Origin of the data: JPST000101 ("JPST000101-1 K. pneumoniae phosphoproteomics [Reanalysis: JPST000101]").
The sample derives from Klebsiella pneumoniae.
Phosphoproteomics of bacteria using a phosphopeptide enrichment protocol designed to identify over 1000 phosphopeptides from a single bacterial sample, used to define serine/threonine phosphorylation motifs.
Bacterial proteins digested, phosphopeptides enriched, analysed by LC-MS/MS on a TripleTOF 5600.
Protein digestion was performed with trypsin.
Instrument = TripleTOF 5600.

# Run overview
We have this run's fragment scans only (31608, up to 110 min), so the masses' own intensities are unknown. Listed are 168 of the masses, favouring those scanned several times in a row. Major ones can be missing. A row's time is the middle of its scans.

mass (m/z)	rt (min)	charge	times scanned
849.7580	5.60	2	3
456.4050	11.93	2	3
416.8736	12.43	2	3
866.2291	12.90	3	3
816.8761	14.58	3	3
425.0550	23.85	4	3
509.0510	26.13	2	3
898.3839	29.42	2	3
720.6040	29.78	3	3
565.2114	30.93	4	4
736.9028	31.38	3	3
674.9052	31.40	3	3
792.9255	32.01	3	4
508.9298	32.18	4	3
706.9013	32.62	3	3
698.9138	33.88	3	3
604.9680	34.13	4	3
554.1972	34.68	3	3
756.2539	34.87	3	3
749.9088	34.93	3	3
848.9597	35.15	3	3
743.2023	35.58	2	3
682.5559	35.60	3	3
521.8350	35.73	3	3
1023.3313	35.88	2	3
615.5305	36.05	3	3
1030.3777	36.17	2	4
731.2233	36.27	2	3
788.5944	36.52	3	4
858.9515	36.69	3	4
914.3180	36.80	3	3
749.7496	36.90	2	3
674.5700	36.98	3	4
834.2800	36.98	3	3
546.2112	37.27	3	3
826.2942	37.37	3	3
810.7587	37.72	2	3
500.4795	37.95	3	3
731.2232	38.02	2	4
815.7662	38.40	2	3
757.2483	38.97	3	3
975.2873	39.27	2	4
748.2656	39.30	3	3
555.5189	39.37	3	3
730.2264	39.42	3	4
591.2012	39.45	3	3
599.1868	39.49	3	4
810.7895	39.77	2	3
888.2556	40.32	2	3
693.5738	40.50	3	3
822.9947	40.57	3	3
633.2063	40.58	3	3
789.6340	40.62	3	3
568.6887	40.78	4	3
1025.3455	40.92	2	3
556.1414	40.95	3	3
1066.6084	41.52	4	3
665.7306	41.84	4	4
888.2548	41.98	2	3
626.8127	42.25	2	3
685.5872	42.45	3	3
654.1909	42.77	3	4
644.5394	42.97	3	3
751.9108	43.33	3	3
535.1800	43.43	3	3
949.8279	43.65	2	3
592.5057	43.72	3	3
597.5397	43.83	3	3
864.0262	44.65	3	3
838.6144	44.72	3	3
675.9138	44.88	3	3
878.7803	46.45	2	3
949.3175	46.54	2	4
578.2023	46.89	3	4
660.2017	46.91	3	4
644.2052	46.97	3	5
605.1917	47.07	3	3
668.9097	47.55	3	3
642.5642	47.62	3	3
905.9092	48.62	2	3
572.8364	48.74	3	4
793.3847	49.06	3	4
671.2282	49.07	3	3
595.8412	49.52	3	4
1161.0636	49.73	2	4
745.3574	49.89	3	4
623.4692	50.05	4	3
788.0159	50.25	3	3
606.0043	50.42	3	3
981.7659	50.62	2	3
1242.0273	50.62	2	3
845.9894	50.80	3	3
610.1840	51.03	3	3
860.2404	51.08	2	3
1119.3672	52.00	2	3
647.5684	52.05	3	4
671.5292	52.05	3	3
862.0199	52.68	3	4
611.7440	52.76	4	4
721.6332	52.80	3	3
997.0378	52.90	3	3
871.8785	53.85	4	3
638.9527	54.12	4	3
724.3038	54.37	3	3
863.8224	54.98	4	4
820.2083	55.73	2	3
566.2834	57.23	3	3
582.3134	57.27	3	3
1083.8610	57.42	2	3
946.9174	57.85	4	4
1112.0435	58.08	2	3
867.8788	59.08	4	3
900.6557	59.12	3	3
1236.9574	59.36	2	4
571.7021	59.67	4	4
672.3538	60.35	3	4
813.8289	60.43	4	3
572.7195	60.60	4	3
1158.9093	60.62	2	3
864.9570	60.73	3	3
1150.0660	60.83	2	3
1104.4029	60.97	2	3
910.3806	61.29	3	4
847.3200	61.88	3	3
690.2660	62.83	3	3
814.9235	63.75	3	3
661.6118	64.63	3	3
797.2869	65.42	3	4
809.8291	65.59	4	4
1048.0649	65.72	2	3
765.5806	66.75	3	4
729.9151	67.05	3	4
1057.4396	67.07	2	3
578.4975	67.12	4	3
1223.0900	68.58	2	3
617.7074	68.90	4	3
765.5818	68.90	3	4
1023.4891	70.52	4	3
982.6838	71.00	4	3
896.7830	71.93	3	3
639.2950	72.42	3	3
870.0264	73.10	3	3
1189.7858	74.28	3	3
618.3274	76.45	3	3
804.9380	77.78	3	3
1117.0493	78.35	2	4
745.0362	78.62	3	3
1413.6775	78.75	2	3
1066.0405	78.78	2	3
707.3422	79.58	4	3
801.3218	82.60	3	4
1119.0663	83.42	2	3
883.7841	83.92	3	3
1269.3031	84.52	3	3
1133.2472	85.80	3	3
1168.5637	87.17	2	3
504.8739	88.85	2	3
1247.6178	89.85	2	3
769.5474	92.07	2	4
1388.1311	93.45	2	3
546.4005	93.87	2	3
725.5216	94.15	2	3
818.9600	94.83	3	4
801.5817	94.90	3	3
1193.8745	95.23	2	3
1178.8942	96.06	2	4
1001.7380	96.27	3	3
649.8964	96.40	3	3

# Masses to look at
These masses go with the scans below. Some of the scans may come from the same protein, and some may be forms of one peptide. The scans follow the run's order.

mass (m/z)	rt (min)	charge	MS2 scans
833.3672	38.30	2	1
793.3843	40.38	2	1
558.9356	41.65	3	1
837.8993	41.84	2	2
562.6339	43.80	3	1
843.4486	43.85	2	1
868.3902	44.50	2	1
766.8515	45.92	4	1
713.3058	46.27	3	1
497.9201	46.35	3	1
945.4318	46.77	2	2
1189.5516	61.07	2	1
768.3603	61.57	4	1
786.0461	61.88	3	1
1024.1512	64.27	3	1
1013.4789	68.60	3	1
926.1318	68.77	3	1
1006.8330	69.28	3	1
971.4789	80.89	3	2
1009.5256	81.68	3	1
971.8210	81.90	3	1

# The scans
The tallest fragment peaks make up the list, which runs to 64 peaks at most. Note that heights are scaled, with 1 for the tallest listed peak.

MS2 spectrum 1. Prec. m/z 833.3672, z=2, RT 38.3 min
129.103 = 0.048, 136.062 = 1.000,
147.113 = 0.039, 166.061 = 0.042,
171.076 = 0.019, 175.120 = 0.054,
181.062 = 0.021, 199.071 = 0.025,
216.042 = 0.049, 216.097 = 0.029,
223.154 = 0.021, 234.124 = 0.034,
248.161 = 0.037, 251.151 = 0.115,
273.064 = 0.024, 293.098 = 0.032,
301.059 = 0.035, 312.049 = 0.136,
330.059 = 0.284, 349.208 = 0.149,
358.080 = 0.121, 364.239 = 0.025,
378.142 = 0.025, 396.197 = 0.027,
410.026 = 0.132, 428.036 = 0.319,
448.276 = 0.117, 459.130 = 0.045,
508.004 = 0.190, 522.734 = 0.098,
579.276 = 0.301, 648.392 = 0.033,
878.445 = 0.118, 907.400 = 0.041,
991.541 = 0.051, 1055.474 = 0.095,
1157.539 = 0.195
Marked peaks: 147.113 [y1 +K], 248.161 [y2 +T], 349.208 [y3 +T], 448.276 [y4 +V], 648.392 [y6 +TV], 878.445 [y8 +DD], 991.541 [y9 +I], 129.103 [y1-H2O], 199.071 [b2-H3PO4]
Peptide matches:
- ES(+79.97)TGGYIDDTVVTTK	0.45
- EST(+79.97)GGYIDDTVVTTK	0.25
- ESTGGY(+79.97)IDDTVVTTK	0.15
Too few site-determining ions to place the modification firmly.
From: Osmotically-inducible protein Y (IE986_25400, A0A927DFJ6)

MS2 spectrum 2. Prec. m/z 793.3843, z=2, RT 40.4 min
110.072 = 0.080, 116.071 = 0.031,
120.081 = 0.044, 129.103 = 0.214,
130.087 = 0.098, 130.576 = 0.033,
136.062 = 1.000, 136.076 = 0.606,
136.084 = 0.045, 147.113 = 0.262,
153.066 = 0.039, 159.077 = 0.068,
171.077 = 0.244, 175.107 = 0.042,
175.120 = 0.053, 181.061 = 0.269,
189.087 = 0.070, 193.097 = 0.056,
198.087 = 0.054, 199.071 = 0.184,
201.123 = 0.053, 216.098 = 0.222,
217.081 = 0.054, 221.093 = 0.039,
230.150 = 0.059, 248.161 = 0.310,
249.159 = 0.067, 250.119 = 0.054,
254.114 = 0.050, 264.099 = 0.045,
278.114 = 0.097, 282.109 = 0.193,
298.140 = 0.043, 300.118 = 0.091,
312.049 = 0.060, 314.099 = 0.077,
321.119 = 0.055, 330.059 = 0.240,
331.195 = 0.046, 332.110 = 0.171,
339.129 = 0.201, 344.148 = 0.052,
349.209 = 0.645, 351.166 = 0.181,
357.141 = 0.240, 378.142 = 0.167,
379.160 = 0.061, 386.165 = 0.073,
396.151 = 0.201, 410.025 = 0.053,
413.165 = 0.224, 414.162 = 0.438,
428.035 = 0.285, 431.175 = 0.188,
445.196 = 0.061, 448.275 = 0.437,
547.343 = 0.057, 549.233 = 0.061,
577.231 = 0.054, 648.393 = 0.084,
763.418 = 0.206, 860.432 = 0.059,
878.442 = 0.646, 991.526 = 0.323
Marked peaks: 147.113 [y1 +K], 248.161 [y2 +T], 349.209 [y3 +T], 448.275 [y4 +V], 547.343 [y5 +V], 648.393 [y6 +T], 763.418 [y7 +D], 878.442 [y8 +D], 991.526 [y9 +I], 217.081 [b2 +ES], 129.103 [y1-H2O], 130.087 [y1-NH3], 230.150 [y2-H2O], 331.195 [y3-H2O], 860.432 [y8-H2O], 199.071 [b2-H2O], 300.118 [b3-H2O], 357.141 [b4-H2O], 414.162 [b5-H2O], 577.231 [b6-H2O], 189.087 [a2], 159.077 [internal TG], 193.097 [internal GY-CO], 198.087 [internal TGG-H2O], 201.123 [internal TV], 216.098 [internal TGG], 221.093 [internal GY], 278.114 [internal GGY], 314.099 [internal DDT-H2O], 332.110 [internal DDT], 379.160 [internal TGGY], 431.175 [internal DDTV], 136.076 [Imm-Y]
Peptide matches:
- ESTGGYIDDTVVTTK	0.99
From: Osmotically-inducible protein Y (IE986_25400, A0A927DFJ6)

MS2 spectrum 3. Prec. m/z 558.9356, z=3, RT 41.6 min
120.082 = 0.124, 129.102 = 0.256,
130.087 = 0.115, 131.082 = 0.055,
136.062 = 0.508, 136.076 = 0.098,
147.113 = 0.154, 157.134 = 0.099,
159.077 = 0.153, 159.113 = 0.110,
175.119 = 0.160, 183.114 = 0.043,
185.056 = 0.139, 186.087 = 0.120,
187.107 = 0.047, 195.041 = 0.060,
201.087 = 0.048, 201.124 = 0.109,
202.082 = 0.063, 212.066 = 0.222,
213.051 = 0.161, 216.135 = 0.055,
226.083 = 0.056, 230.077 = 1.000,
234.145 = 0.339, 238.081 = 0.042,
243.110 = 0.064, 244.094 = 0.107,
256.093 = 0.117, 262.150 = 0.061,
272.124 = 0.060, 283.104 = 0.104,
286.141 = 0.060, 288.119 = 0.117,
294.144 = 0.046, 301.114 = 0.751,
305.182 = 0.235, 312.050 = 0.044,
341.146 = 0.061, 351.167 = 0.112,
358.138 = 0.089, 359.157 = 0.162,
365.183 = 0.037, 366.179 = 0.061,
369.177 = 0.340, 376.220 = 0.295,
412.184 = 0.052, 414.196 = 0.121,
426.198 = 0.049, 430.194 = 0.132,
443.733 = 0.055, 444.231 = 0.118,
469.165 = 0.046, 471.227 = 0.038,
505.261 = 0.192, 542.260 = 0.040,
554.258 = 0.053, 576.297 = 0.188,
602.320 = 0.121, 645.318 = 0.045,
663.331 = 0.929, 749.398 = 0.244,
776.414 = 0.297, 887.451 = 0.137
Marked peaks: 147.113 [y1 +K], 234.145 [y2 +S], 305.182 [y3 +A], 376.220 [y4 +A], 505.261 [y5 +E], 576.297 [y6 +A], 663.331 [y7 +S], 776.414 [y8 +L], 230.077 [b2 +DN], 301.114 [b3 +A], 414.196 [b4 +I], 129.102 [y1-H2O], 130.087 [y1-NH3], 216.135 [y2-H2O], 645.318 [y7-H2O], 887.451 [y9-NH3], 443.733 [y9-H2O²⁺], 444.231 [y9-NH3²⁺], 212.066 [b2-H2O], 213.051 [b2-NH3], 283.104 [b3-H2O], 202.082 [a2], 131.082 [internal SA-CO], 159.077 [internal SA], 183.114 [internal LS-H2O], 186.087 [internal NA], 201.087 [internal AE], 201.124 [internal LS], 243.110 [internal NQ], 244.094 [internal GDA], 272.124 [internal AEA], 286.141 [internal IGD], 288.119 [internal SAE], 358.138 [internal GDAN], 359.157 [internal SAEA]
Peptide matches:
- DNAIGDANQLSAEAASK	0.99
From: Putative cell envelope integrity inner membrane protein TolA (NCTC9140_04532, A0A377TVA2)

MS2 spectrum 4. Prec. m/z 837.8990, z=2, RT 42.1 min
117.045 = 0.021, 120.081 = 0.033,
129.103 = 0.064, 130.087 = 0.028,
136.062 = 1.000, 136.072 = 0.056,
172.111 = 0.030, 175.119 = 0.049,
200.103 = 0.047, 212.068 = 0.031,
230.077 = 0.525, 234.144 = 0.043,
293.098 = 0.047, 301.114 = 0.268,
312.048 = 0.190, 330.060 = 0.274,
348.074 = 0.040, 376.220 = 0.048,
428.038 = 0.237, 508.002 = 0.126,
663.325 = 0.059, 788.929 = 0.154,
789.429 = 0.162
Same neutral mass as scan 3, at another charge and at about the same time. Shared peaks include scan 3's b2, b3, y2, y4 and y7.
Marked peaks: 234.144 [y2 +SK], 376.220 [y4 +AA], 663.325 [y7 +SAE], 230.077 [b2 +DN], 301.114 [b3 +A], 129.103 [y1-H2O], 130.087 [y1-NH3], 212.068 [b2-H2O]
Peptide matches:
- DNAIGDANQLSAEAASK	0.90
From: Putative cell envelope integrity inner membrane protein TolA (NCTC9140_04532, A0A377TVA2)

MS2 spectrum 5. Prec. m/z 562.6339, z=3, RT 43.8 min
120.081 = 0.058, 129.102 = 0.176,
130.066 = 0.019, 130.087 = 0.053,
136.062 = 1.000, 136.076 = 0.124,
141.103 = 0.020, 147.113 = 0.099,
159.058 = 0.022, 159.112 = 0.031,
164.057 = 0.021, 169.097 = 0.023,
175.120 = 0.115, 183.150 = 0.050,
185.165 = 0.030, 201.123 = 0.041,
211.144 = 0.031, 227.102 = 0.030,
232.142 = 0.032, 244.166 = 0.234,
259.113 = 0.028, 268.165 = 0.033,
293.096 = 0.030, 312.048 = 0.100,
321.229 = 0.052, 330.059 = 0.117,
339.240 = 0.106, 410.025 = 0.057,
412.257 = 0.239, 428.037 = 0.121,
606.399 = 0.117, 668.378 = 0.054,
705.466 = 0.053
Marked peaks: 147.113 [y1 +K], 244.166 [y2 +P], 412.257 [y4 +PA], 339.240 [b3 +KPI], 606.399 [b6 +PLG], 705.466 [b7 +V], 129.102 [y1-H2O], 130.087 [y1-NH3], 321.229 [b3-H2O], 268.165 [internal PLG]
Peptide matches:
- KPIPLGVSES(+79.97)SVPAPK	0.35
- KPIPLGVSESS(+79.97)VPAPK	0.30
- KPIPLGVS(+79.97)ESSVPAPK	0.25
Too few site-determining ions to place the modification firmly.
From: Der GTPase-activating protein YihI (yihI, A0A330XBJ7)

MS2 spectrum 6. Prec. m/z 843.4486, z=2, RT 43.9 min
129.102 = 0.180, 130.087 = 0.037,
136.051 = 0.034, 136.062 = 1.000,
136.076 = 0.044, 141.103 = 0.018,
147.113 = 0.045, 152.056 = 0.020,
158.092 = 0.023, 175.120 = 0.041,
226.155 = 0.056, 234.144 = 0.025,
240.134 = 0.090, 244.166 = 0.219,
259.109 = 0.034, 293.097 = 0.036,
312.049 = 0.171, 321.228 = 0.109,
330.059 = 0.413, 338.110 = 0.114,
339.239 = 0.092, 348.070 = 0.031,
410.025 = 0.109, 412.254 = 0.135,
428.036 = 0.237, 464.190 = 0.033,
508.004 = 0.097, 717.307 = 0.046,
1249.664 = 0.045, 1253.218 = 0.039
Marked peaks: 147.113 [y1 +K], 244.166 [y2 +P], 412.254 [y4 +PA], 226.155 [b2 +KP], 339.239 [b3 +I], 129.102 [y1-H2O], 130.087 [y1-NH3], 321.228 [b3-H2O]
Peptide matches:
- KPIPLGVSESS(+79.97)VPAPK	0.40
- KPIPLGVSES(+79.97)SVPAPK	0.25
- KPIPLGVS(+79.97)ESSVPAPK	0.25
Too few site-determining ions to place the modification firmly.
From: Der GTPase-activating protein YihI (yihI, A0A330XBJ7)

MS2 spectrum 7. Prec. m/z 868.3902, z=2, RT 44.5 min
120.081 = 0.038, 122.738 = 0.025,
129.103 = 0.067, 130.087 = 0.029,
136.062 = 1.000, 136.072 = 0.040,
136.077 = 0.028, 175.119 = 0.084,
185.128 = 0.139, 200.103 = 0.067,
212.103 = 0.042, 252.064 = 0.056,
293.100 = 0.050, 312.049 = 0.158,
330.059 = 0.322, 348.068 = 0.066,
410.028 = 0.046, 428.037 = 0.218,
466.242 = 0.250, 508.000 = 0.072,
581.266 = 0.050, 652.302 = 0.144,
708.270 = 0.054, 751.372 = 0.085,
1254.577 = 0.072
Marked peaks: 175.119 [y1 +R], 466.242 [y4 +GYA], 581.266 [y5 +D], 652.302 [y6 +A], 751.372 [y7 +V], 185.128 [b2 +IA], 1254.577 [y12-H3PO4], 120.081 [Imm-F], 136.077 [Imm-Y]
Peptide matches:
- IAAQSES(+79.97)AFVADGYAR	0.60
- IAAQS(+79.97)ESAFVADGYAR	0.30
Too few site-determining ions to place the modification firmly.
From: Alpha/beta hydrolase (B5L96_29900, A0A422ZD53)

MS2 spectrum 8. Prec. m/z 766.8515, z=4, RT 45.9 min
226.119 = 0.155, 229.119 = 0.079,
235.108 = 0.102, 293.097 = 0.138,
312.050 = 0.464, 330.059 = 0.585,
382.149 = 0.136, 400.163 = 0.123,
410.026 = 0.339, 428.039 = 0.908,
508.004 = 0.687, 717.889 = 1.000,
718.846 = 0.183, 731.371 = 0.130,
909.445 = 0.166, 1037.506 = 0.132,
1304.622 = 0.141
Marked peaks: 731.371 [y8], 400.163 [b3 +DFH], 909.445 [b7], 1037.506 [b8 +Q], 718.846 [b12²⁺], 1304.622 [b11-NH3], 235.108 [a2]
Peptide matches:
- DFHQRPQQGINDYFWM(+15.99)NHDGQGAGVK at M+3	0.55
- none of these	0.45
From: Maltoporin (lamB_1, A0AAX2BU82), if the peptide is right

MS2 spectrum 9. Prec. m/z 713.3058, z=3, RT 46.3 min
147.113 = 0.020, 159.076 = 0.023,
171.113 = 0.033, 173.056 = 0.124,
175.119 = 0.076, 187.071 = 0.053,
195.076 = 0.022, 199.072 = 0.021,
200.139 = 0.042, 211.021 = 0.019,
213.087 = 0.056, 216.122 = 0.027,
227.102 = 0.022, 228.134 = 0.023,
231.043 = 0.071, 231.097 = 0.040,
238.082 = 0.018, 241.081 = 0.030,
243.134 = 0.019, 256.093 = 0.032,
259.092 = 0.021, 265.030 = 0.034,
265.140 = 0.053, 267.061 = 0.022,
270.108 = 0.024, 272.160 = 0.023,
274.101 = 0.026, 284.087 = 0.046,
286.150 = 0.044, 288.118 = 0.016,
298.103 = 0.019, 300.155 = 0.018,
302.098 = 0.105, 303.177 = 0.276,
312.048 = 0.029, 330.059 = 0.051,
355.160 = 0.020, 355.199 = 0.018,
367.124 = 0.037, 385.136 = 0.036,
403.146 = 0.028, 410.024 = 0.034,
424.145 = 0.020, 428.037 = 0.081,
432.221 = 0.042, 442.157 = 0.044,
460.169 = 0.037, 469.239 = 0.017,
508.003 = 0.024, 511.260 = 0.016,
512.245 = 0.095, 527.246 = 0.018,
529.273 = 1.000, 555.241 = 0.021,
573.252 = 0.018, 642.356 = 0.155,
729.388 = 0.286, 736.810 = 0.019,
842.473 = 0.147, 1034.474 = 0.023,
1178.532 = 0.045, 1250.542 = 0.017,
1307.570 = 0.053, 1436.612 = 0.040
Marked peaks: 175.119 [y1 +R], 303.177 [y2 +Q], 432.221 [y3 +E], 529.273 [y4 +P], 265.140 [y4²⁺], 642.356 [y5 +I], 729.388 [y6 +S], 842.473 [y7 +L], 1250.542 [y8 +C(+305.07)], 1307.570 [y9 +G], 1436.612 [y10 +E], 173.056 [b2 +DG], 302.098 [b3 +E], 403.146 [b4 +T], 460.169 [b5 +G], 573.252 [b6 +I], 286.150 [y2-NH3], 511.260 [y4-H2O], 512.245 [y4-NH3], 284.087 [b3-H2O], 385.136 [b4-H2O], 442.157 [b5-H2O], 555.241 [b6-H2O], 274.101 [a3], 159.076 [internal TG], 171.113 [internal GI], 187.071 [internal GE], 213.087 [internal ET-H2O], 227.102 [internal PE], 231.097 [internal ET], 241.081 [internal EE-H2O], 243.134 [internal IE], 259.092 [internal EE], 270.108 [internal GET-H2O], 272.160 [internal TGI], 288.118 [internal GET], 300.155 [internal GIE], 355.160 [internal PEQ]
Peptide matches:
- DGETGIEEGC(+305.07)LSIPEQR	0.90
From: Peptide deformylase (def, A6TEU0)

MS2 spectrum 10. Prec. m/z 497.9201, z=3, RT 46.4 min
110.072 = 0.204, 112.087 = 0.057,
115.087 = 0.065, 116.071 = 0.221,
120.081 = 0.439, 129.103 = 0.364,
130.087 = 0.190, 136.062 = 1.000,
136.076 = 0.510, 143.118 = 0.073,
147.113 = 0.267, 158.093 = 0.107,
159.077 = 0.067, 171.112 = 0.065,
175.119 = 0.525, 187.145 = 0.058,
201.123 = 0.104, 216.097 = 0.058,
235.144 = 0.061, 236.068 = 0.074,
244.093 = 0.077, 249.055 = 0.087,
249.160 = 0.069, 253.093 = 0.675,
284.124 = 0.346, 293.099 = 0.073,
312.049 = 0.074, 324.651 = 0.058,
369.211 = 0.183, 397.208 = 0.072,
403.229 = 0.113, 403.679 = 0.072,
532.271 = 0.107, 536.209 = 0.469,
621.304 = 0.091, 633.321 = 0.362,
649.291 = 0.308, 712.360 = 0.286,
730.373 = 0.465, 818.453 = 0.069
Marked peaks: 175.119 [y1 +R], 403.229 [y3 +LD], 532.271 [y4 +E], 633.321 [y5 +T], 730.373 [y6 +P], 253.093 [b2 +DH], 536.209 [b5 +PAD], 649.291 [b6 +I], 158.093 [y1-NH3], 712.360 [y6-H2O], 284.124 [internal PAD], 397.208 [internal PADI], 110.072 [Imm-H], 112.087 [Imm-R-NH3]
Peptide matches:
- DHPADILPTELDR	0.99
From: Putative enzyme (NCTC9617_01392, A0A378F4A7)

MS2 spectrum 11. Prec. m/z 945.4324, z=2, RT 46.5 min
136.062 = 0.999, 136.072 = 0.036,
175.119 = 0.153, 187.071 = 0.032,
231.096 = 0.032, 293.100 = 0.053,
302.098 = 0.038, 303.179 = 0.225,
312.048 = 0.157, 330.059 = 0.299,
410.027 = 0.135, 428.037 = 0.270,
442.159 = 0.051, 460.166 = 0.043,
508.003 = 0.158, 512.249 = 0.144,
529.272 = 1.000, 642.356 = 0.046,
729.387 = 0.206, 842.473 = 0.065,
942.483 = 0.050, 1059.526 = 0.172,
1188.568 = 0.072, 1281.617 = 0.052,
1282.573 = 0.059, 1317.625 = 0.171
Against scan 9, the neutral mass is about 248.05 Da lighter. The peaks in common include that scan's b3, b5, y1, y2, y4, y5, y6 and y7. Shifted by that mass: scan 9's y9 to 1059.526, y10 to 1188.568.
Marked peaks: 175.119 [y1 +R], 303.179 [y2 +Q], 529.272 [y4 +PE], 642.356 [y5 +I], 729.387 [y6 +S], 842.473 [y7 +L], 1059.526 [y9 +GC(+57.02)], 1188.568 [y10 +E], 302.098 [b3 +DGE], 460.166 [b5 +TG], 512.249 [y4-NH3], 442.159 [b5-H2O], 187.071 [internal GE], 231.096 [internal ET]
Peptide matches:
- DGETGIEEGC(+57.02)LSIPEQR	0.99
From: Peptide deformylase (def, A6TEU0)

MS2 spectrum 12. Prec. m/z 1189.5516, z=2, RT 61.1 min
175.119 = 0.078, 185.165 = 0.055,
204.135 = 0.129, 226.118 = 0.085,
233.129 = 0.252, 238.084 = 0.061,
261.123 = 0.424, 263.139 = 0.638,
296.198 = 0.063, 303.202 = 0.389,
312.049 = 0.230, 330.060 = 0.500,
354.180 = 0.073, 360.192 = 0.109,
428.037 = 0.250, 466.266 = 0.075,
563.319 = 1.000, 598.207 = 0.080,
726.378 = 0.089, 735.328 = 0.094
Marked peaks: 204.135 [y2 +GK], 303.202 [y3 +V], 466.266 [y4 +Y], 563.319 [y5 +P], 726.378 [y6 +Y], 360.192 [internal PYV]
Peptide matches:
- SASDTGNWVNSDGTIFYPYVGK	0.60
- none of these	0.40
From: Polysaccharide export protein (wza, Q5XL55), if the peptide is right

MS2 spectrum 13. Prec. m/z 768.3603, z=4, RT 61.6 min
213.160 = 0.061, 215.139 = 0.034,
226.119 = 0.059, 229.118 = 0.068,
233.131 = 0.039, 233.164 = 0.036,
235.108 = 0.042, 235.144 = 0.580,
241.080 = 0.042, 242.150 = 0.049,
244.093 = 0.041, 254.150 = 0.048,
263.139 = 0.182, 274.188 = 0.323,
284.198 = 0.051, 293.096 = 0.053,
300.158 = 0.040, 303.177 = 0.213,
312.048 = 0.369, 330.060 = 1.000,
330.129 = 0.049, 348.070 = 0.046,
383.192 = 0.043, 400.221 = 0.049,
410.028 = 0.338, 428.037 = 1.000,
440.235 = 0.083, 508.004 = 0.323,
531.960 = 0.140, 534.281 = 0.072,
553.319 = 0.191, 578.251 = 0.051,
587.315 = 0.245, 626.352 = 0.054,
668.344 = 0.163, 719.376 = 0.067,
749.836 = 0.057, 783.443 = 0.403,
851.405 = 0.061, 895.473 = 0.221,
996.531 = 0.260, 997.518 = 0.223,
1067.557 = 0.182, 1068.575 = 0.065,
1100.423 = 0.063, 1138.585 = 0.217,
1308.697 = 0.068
Marked peaks: 303.177 [y2 +QR], 440.235 [y3 +H], 553.319 [y4 +I], 668.344 [y5 +D], 895.473 [y7 +QV], 1067.557 [y9 +AT], 534.281 [y9²⁺], 1138.585 [y10 +A], 1308.697 [y12 +GL], 213.160 [b2 +IV], 1100.423 [b9], 242.150 [internal GLA], 284.198 [internal IGL], 330.129 [internal VDD], 400.221 [internal ATQV]
Peptide matches:
- IVDDM(+15.99)FDTM(+15.99)YAEEGIGLAATQVDIHQR	0.90
From: Peptide deformylase (def, A6TEU0)

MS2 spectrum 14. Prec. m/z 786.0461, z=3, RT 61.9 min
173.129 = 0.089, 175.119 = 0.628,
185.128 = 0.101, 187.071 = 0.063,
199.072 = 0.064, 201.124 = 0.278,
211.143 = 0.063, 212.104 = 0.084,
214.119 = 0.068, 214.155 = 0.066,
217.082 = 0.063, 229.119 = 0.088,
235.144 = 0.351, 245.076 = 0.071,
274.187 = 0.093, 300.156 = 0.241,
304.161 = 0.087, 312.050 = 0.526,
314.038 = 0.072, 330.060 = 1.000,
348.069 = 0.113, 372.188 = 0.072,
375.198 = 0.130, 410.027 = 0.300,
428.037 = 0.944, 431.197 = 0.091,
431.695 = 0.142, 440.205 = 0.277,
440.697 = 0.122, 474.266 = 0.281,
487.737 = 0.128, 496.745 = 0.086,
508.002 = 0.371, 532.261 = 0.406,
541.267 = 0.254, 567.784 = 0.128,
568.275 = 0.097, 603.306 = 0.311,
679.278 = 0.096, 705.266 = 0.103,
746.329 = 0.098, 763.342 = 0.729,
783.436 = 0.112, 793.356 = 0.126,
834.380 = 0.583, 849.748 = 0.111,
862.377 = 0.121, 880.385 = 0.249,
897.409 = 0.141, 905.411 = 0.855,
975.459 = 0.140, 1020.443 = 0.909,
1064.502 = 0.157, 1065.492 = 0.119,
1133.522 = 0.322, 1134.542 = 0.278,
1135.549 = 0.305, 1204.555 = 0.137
Marked peaks: 175.119 [y1 +R], 304.161 [y2 +E], 375.198 [y3 +A], 474.266 [y4 +V], 603.306 [y5 +E], 763.342 [y6 +C(+57.02)], 834.380 [y7 +A], 905.411 [y8 +A], 1020.443 [y9 +D], 1133.522 [y10 +L], 1204.555 [y11 +A], 897.409 [b8], 541.267 [b10²⁺ +IA], 199.072 [b2-NH3], 679.278 [b6-H2O], 793.356 [b7-NH3], 880.385 [b8-NH3], 440.205 [b8-H2O²⁺], 440.697 [b8-NH3²⁺], 496.745 [b9-H2O²⁺], 1064.502 [b10-NH3], 532.261 [b10-H2O²⁺], 1134.542 [b11-H2O], 1135.549 [b11-NH3], 567.784 [b11-H2O²⁺], 568.275 [b11-NH3²⁺], 173.129 [internal LS-CO], 185.128 [internal IA], 187.071 [internal DA], 201.124 [internal LS], 214.119 [internal AAA], 217.082 [internal SE], 229.119 [internal LD], 300.156 [internal ALD]
Peptide matches:
- QSSEQHLSIAAALDAAC(+57.02)EVAER	0.99
From: a variant or close relative of phosphoenolpyruvate--glycerone phosphotransferase (dhaL, A0A378A5B9)

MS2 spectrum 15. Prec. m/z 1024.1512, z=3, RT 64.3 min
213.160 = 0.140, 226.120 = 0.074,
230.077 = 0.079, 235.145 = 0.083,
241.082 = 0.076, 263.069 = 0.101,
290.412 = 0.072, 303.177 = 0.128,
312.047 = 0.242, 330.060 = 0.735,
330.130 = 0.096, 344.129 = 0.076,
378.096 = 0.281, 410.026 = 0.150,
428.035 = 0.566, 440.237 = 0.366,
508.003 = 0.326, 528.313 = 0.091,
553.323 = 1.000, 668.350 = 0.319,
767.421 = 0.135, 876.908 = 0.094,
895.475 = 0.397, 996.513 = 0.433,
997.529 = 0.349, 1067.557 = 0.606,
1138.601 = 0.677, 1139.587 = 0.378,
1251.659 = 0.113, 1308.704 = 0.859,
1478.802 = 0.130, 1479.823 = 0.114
The same neutral mass as scan 13, at another charge, but 3 min later. Recurring here: scan 13's y2, y3, y4, y5, y7, y9, y10 and y12.
Marked peaks: 303.177 [y2 +QR], 440.237 [y3 +H], 553.323 [y4 +I], 668.350 [y5 +D], 767.421 [y6 +V], 895.475 [y7 +Q], 996.513 [y8 +T], 1067.557 [y9 +A], 1138.601 [y10 +A], 1308.704 [y12 +GL], 1478.802 [y14 +GI], 213.160 [b2 +IV], 263.069 [internal DM(+15.99)], 330.130 [internal VDD], 378.096 [internal DDM(+15.99)]
Peptide matches:
- IVDDM(+15.99)FDTM(+15.99)YAEEGIGLAATQVDIHQR	0.90
From: Peptide deformylase (def, A6TEU0)

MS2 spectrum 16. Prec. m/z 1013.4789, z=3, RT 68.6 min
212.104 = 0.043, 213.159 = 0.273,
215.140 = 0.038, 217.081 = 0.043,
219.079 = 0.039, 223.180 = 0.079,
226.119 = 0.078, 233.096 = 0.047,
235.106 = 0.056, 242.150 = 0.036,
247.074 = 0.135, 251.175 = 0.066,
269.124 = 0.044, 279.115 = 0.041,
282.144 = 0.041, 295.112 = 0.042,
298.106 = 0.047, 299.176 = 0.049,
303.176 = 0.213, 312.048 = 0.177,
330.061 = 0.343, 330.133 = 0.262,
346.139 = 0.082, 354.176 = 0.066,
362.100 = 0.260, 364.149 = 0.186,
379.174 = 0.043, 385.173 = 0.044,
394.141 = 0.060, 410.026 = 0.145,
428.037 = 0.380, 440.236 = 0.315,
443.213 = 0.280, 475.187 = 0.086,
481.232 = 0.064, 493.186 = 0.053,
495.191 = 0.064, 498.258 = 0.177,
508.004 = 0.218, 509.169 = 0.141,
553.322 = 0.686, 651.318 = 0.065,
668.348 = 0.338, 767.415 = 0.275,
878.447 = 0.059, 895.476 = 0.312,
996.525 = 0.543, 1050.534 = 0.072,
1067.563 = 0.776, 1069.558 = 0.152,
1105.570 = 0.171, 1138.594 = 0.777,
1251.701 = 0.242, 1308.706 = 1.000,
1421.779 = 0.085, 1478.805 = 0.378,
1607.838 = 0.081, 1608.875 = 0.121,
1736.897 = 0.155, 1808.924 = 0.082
Compared with scan 13, the neutral mass is about 32.00 Da lighter. Shared peaks include scan 13's y2, y3, y4, y5, y7, y9, y10 and y12.
Marked peaks: 303.176 [y2 +QR], 440.236 [y3 +H], 553.322 [y4 +I], 668.348 [y5 +D], 767.415 [y6 +V], 895.476 [y7 +Q], 996.525 [y8 +T], 1067.563 [y9 +A], 1138.594 [y10 +A], 1251.701 [y11 +L], 1308.706 [y12 +G], 1421.779 [y13 +I], 1478.805 [y14 +G], 1607.838 [y15 +E], 1736.897 [y16 +E], 213.159 [b2 +IV], 443.213 [b4 +DD], 651.318 [y5-NH3], 878.447 [y7-NH3], 1050.534 [y9-NH3], 217.081 [internal DT], 219.079 [internal DM-CO], 233.096 [internal TM], 235.106 [internal YA], 242.150 [internal GLA], 247.074 [internal DM], 279.115 [internal MF], 295.112 [internal MY], 346.139 [internal FDT-H2O], 362.100 [internal DDM], 364.149 [internal FDT], 394.141 [internal DMF], 495.191 [internal MFDT], 509.169 [internal DDMF]
Peptide matches:
- IVDDMFDTMYAEEGIGLAATQVDIHQR	0.99
From: Peptide deformylase (def, A6TEU0)

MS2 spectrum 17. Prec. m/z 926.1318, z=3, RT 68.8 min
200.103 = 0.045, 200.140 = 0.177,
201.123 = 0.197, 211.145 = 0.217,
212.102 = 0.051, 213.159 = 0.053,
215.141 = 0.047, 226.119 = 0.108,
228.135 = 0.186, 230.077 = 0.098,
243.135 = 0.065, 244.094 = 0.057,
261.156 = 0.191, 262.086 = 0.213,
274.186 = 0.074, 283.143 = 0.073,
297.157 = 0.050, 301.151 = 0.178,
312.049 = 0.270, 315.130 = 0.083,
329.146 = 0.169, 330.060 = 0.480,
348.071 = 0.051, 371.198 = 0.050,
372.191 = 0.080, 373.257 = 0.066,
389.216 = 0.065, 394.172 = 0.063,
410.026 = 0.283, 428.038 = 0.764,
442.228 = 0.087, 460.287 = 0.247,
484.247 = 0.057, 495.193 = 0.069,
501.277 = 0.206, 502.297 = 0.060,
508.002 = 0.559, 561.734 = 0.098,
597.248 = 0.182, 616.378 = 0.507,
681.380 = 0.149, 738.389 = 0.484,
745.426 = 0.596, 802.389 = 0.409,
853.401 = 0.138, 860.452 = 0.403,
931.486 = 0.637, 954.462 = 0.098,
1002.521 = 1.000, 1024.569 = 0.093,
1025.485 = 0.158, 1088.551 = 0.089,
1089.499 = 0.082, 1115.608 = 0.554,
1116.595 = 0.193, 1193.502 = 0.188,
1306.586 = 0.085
Marked peaks: 274.186 [y2 +VR], 373.257 [y3 +V], 460.287 [y4 +S], 616.378 [y6 +GV], 745.426 [y7 +E], 860.452 [y8 +D], 931.486 [y9 +A], 1002.521 [y10 +A], 1115.608 [y11 +I], 230.077 [b3 +GGD], 329.146 [b4 +V], 442.228 [b5 +L], 301.151 [a4]
Peptide matches:
- GGDVLSNEEGTEFVQVIAADEGVSVVR	0.90
From: Urease accessory protein UreE (ureE, A6TE43)

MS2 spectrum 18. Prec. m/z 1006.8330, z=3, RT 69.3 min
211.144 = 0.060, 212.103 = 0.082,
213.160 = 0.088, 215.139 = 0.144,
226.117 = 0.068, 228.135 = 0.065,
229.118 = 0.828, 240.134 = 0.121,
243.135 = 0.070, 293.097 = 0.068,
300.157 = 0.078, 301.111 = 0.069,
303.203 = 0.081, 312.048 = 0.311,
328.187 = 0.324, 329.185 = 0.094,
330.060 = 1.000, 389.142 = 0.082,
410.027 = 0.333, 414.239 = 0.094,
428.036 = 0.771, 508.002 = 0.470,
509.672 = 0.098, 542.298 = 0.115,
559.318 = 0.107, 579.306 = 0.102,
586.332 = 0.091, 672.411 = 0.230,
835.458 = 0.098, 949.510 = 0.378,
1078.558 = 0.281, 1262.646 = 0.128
Marked peaks: 303.203 [y3 +GVK], 559.318 [y5 +QQ], 672.411 [y6 +I], 835.458 [y7 +Y], 949.510 [y8 +N], 1078.558 [y9 +E], 229.118 [b2 +DL], 328.187 [b3 +V], 414.239 [y4-NH3], 542.298 [y5-NH3], 300.157 [internal DAI]
Peptide matches:
- DLVIFNSNDNPVAQNDAIENYIQQGVK	0.90
From: Sugar ABC transporter substrate-binding protein (LS45_15905, A0AAW3FZ54)

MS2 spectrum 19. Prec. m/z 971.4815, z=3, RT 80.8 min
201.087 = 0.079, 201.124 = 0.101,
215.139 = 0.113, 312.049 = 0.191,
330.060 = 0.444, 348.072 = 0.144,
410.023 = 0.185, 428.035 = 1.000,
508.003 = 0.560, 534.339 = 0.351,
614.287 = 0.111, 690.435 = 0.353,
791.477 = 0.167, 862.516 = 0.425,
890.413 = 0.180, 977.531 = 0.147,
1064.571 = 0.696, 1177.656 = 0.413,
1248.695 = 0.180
Marked peaks: 534.339 [y4], 690.435 [y6 +GV], 791.477 [y7 +T], 862.516 [y8 +A], 977.531 [y9 +D], 1064.571 [y10 +S], 1177.656 [y11 +L], 1248.695 [y12 +A], 201.087 [internal AE], 201.124 [internal LS], 215.139 [internal TL]
Peptide matches:
- SGM(+15.99)TLAEAIGNAEGMSQALSDATGVFVIR	0.65
- SGMTLAEAIGNAEGM(+15.99)SQALSDATGVFVIR	0.20
Too few site-determining ions to place the modification firmly.
From: Polysaccharide export protein (wza, Q5XL55)

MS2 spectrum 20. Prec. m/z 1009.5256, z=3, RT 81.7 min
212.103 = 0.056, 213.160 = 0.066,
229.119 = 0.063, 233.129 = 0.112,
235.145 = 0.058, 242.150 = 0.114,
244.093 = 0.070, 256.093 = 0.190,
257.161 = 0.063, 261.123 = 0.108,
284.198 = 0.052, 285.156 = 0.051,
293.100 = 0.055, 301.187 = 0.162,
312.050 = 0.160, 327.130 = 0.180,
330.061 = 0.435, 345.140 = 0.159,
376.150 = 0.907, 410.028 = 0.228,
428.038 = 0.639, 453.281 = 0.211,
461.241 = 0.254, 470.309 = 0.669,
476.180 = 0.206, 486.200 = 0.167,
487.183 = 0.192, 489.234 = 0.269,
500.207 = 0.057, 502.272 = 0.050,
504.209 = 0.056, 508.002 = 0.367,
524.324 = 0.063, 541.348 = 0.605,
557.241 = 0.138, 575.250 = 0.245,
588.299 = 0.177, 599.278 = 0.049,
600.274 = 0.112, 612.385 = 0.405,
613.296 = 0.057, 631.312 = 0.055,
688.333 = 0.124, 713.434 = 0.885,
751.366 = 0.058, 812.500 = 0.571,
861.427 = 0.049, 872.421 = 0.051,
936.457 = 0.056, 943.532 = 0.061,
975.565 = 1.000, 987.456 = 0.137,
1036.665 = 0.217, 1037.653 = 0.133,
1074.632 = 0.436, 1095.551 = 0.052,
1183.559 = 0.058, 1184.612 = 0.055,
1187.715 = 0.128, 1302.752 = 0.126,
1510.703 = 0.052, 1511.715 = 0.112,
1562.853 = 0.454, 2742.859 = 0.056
Marked peaks: 470.309 [y4], 541.348 [y5 +A], 612.385 [y6 +A], 713.434 [y7 +T], 812.500 [y8 +V], 975.565 [y9 +Y], 1074.632 [y10 +V], 1187.715 [y11 +I], 1302.752 [y12 +D], 1562.853 [y14 +PY], 345.140 [b4], 476.180 [b5 +M], 575.250 [b6 +V], 688.333 [b7 +L], 257.161 [y2-NH3], 453.281 [y4-NH3], 524.324 [y5-NH3], 256.093 [b3-H2O], 327.130 [b4-H2O], 557.241 [b6-H2O], 987.456 [b10-H2O], 213.160 [internal VL], 229.119 [internal DI], 233.129 [internal PY-CO], 242.150 [internal LQ], 261.123 [internal PY], 376.150 [internal PYD], 461.241 [internal EFAL], 489.234 [internal PYDI], 504.209 [internal QPYD], 751.366 [internal PYDIVY]
Peptide matches:
- DASAMVLSTEFALQPYDIVYVTAAPVVR	0.99
From: Polysaccharide export protein (wza, Q5XL55)

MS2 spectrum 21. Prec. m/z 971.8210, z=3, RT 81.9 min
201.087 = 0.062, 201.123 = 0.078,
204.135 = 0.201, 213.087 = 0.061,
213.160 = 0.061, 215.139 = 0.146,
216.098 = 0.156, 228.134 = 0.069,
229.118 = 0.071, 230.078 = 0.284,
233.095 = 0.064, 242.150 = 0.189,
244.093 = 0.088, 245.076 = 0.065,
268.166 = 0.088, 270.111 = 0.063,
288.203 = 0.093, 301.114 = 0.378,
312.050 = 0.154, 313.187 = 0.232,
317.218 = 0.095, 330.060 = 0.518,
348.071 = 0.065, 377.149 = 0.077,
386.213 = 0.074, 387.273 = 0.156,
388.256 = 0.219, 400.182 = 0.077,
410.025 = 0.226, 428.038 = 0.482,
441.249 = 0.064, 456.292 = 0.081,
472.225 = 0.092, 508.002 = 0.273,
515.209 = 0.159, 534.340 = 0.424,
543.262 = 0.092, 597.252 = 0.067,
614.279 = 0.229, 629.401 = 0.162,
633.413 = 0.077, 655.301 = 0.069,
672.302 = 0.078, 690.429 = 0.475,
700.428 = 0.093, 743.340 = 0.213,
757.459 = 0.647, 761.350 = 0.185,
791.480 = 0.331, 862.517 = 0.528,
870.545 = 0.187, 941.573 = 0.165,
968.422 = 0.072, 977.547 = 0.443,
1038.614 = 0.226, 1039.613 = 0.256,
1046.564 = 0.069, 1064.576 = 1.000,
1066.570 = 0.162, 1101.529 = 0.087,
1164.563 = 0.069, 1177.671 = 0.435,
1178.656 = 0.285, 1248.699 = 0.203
Marked peaks: 288.203 [y2 +IR], 387.273 [y3 +V], 534.340 [y4 +F], 633.413 [y5 +V], 690.429 [y6 +G], 791.480 [y7 +T], 862.517 [y8 +A], 977.547 [y9 +D], 1064.576 [y10 +S], 1177.671 [y11 +L], 1248.699 [y12 +A], 377.149 [b4], 761.350 [b8], 1046.564 [y10-H2O], 472.225 [b5-H2O], 543.262 [b6-H2O], 672.302 [b7-H2O], 743.340 [b8-H2O], 242.150 [internal AIG], 313.187 [internal QAL]
Peptide matches:
- SGMTLAEAIGNAEGM(+15.99)SQALSDATGVFVIR at M+1	0.80
- SGMTLAEAIGN(+0.98)AEGM(+15.99)SQALSDATGVFVIR	0.05
The extra dalton could be deamidation or an isotope peak.
From: Polysaccharide export protein (wza, Q5XL55)

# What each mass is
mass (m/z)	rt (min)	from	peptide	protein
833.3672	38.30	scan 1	ES(+79.97)TGGYIDDTVVTTK (site uncertain)	Osmotically-inducible protein Y (A0A927DFJ6)
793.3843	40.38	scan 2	ESTGGYIDDTVVTTK	Osmotically-inducible protein Y (A0A927DFJ6)
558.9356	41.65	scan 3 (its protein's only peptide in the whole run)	DNAIGDANQLSAEAASK	Putative cell envelope integrity inner membrane protein TolA (A0A377TVA2) (rests on one peptide)
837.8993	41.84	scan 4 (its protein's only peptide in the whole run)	DNAIGDANQLSAEAASK	Putative cell envelope integrity inner membrane protein TolA (A0A377TVA2) (rests on one peptide)
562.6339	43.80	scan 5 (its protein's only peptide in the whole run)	KPIPLGVSES(+79.97)SVPAPK (site uncertain)	yihI (rests on one peptide)
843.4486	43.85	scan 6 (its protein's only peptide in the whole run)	KPIPLGVSESS(+79.97)VPAPK (site uncertain)	yihI (rests on one peptide)
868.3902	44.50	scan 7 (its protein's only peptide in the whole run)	IAAQSES(+79.97)AFVADGYAR (site uncertain)	Alpha/beta hydrolase (A0A422ZD53) (rests on one peptide)
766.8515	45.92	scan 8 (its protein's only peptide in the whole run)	DFHQRPQQGINDYFWM(+15.99)NHDGQGAGVK at M+3 (uncertain)	Maltoporin (A0AAX2BU82), if the peptide is right (rests on one peptide)
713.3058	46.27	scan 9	DGETGIEEGC(+305.07)LSIPEQR	def
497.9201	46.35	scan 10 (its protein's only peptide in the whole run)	DHPADILPTELDR	Putative enzyme (A0A378F4A7) (rests on one peptide)
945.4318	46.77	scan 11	DGETGIEEGC(+57.02)LSIPEQR	def
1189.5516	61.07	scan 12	SASDTGNWVNSDGTIFYPYVGK (uncertain)	wza, if the peptide is right
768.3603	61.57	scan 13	IVDDM(+15.99)FDTM(+15.99)YAEEGIGLAATQVDIHQR	def
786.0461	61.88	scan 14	QSSEQHLSIAAALDAAC(+57.02)EVAER	a variant or close relative of dhaL
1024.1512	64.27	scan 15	IVDDM(+15.99)FDTM(+15.99)YAEEGIGLAATQVDIHQR	def
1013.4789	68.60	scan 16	IVDDMFDTMYAEEGIGLAATQVDIHQR	def
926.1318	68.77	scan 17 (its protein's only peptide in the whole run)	GGDVLSNEEGTEFVQVIAADEGVSVVR	ureE (rests on one peptide)
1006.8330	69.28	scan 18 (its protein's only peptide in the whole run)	DLVIFNSNDNPVAQNDAIENYIQQGVK	Sugar ABC transporter substrate-binding protein (A0AAW3FZ54) (rests on one peptide)
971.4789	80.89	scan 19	SGM(+15.99)TLAEAIGNAEGMSQALSDATGVFVIR (site uncertain)	wza
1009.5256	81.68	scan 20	DASAMVLSTEFALQPYDIVYVTAAPVVR	wza
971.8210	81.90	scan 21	SGMTLAEAIGNAEGM(+15.99)SQALSDATGVFVIR at M+1 (uncertain)	wza

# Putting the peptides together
- Scans 9, 11, 13, 15 and 16: 2 peptides of Peptide deformylase (def, A6TEU0). These scans cover residues 31-57 and 82-98 of its 169 residues.
- Scans 19, 20 and 21: 2 peptides of Polysaccharide export protein (wza, Q5XL55). These scans cover residues 274-302 and 322-349 of its 377 residues. Scan 12 may belong here too.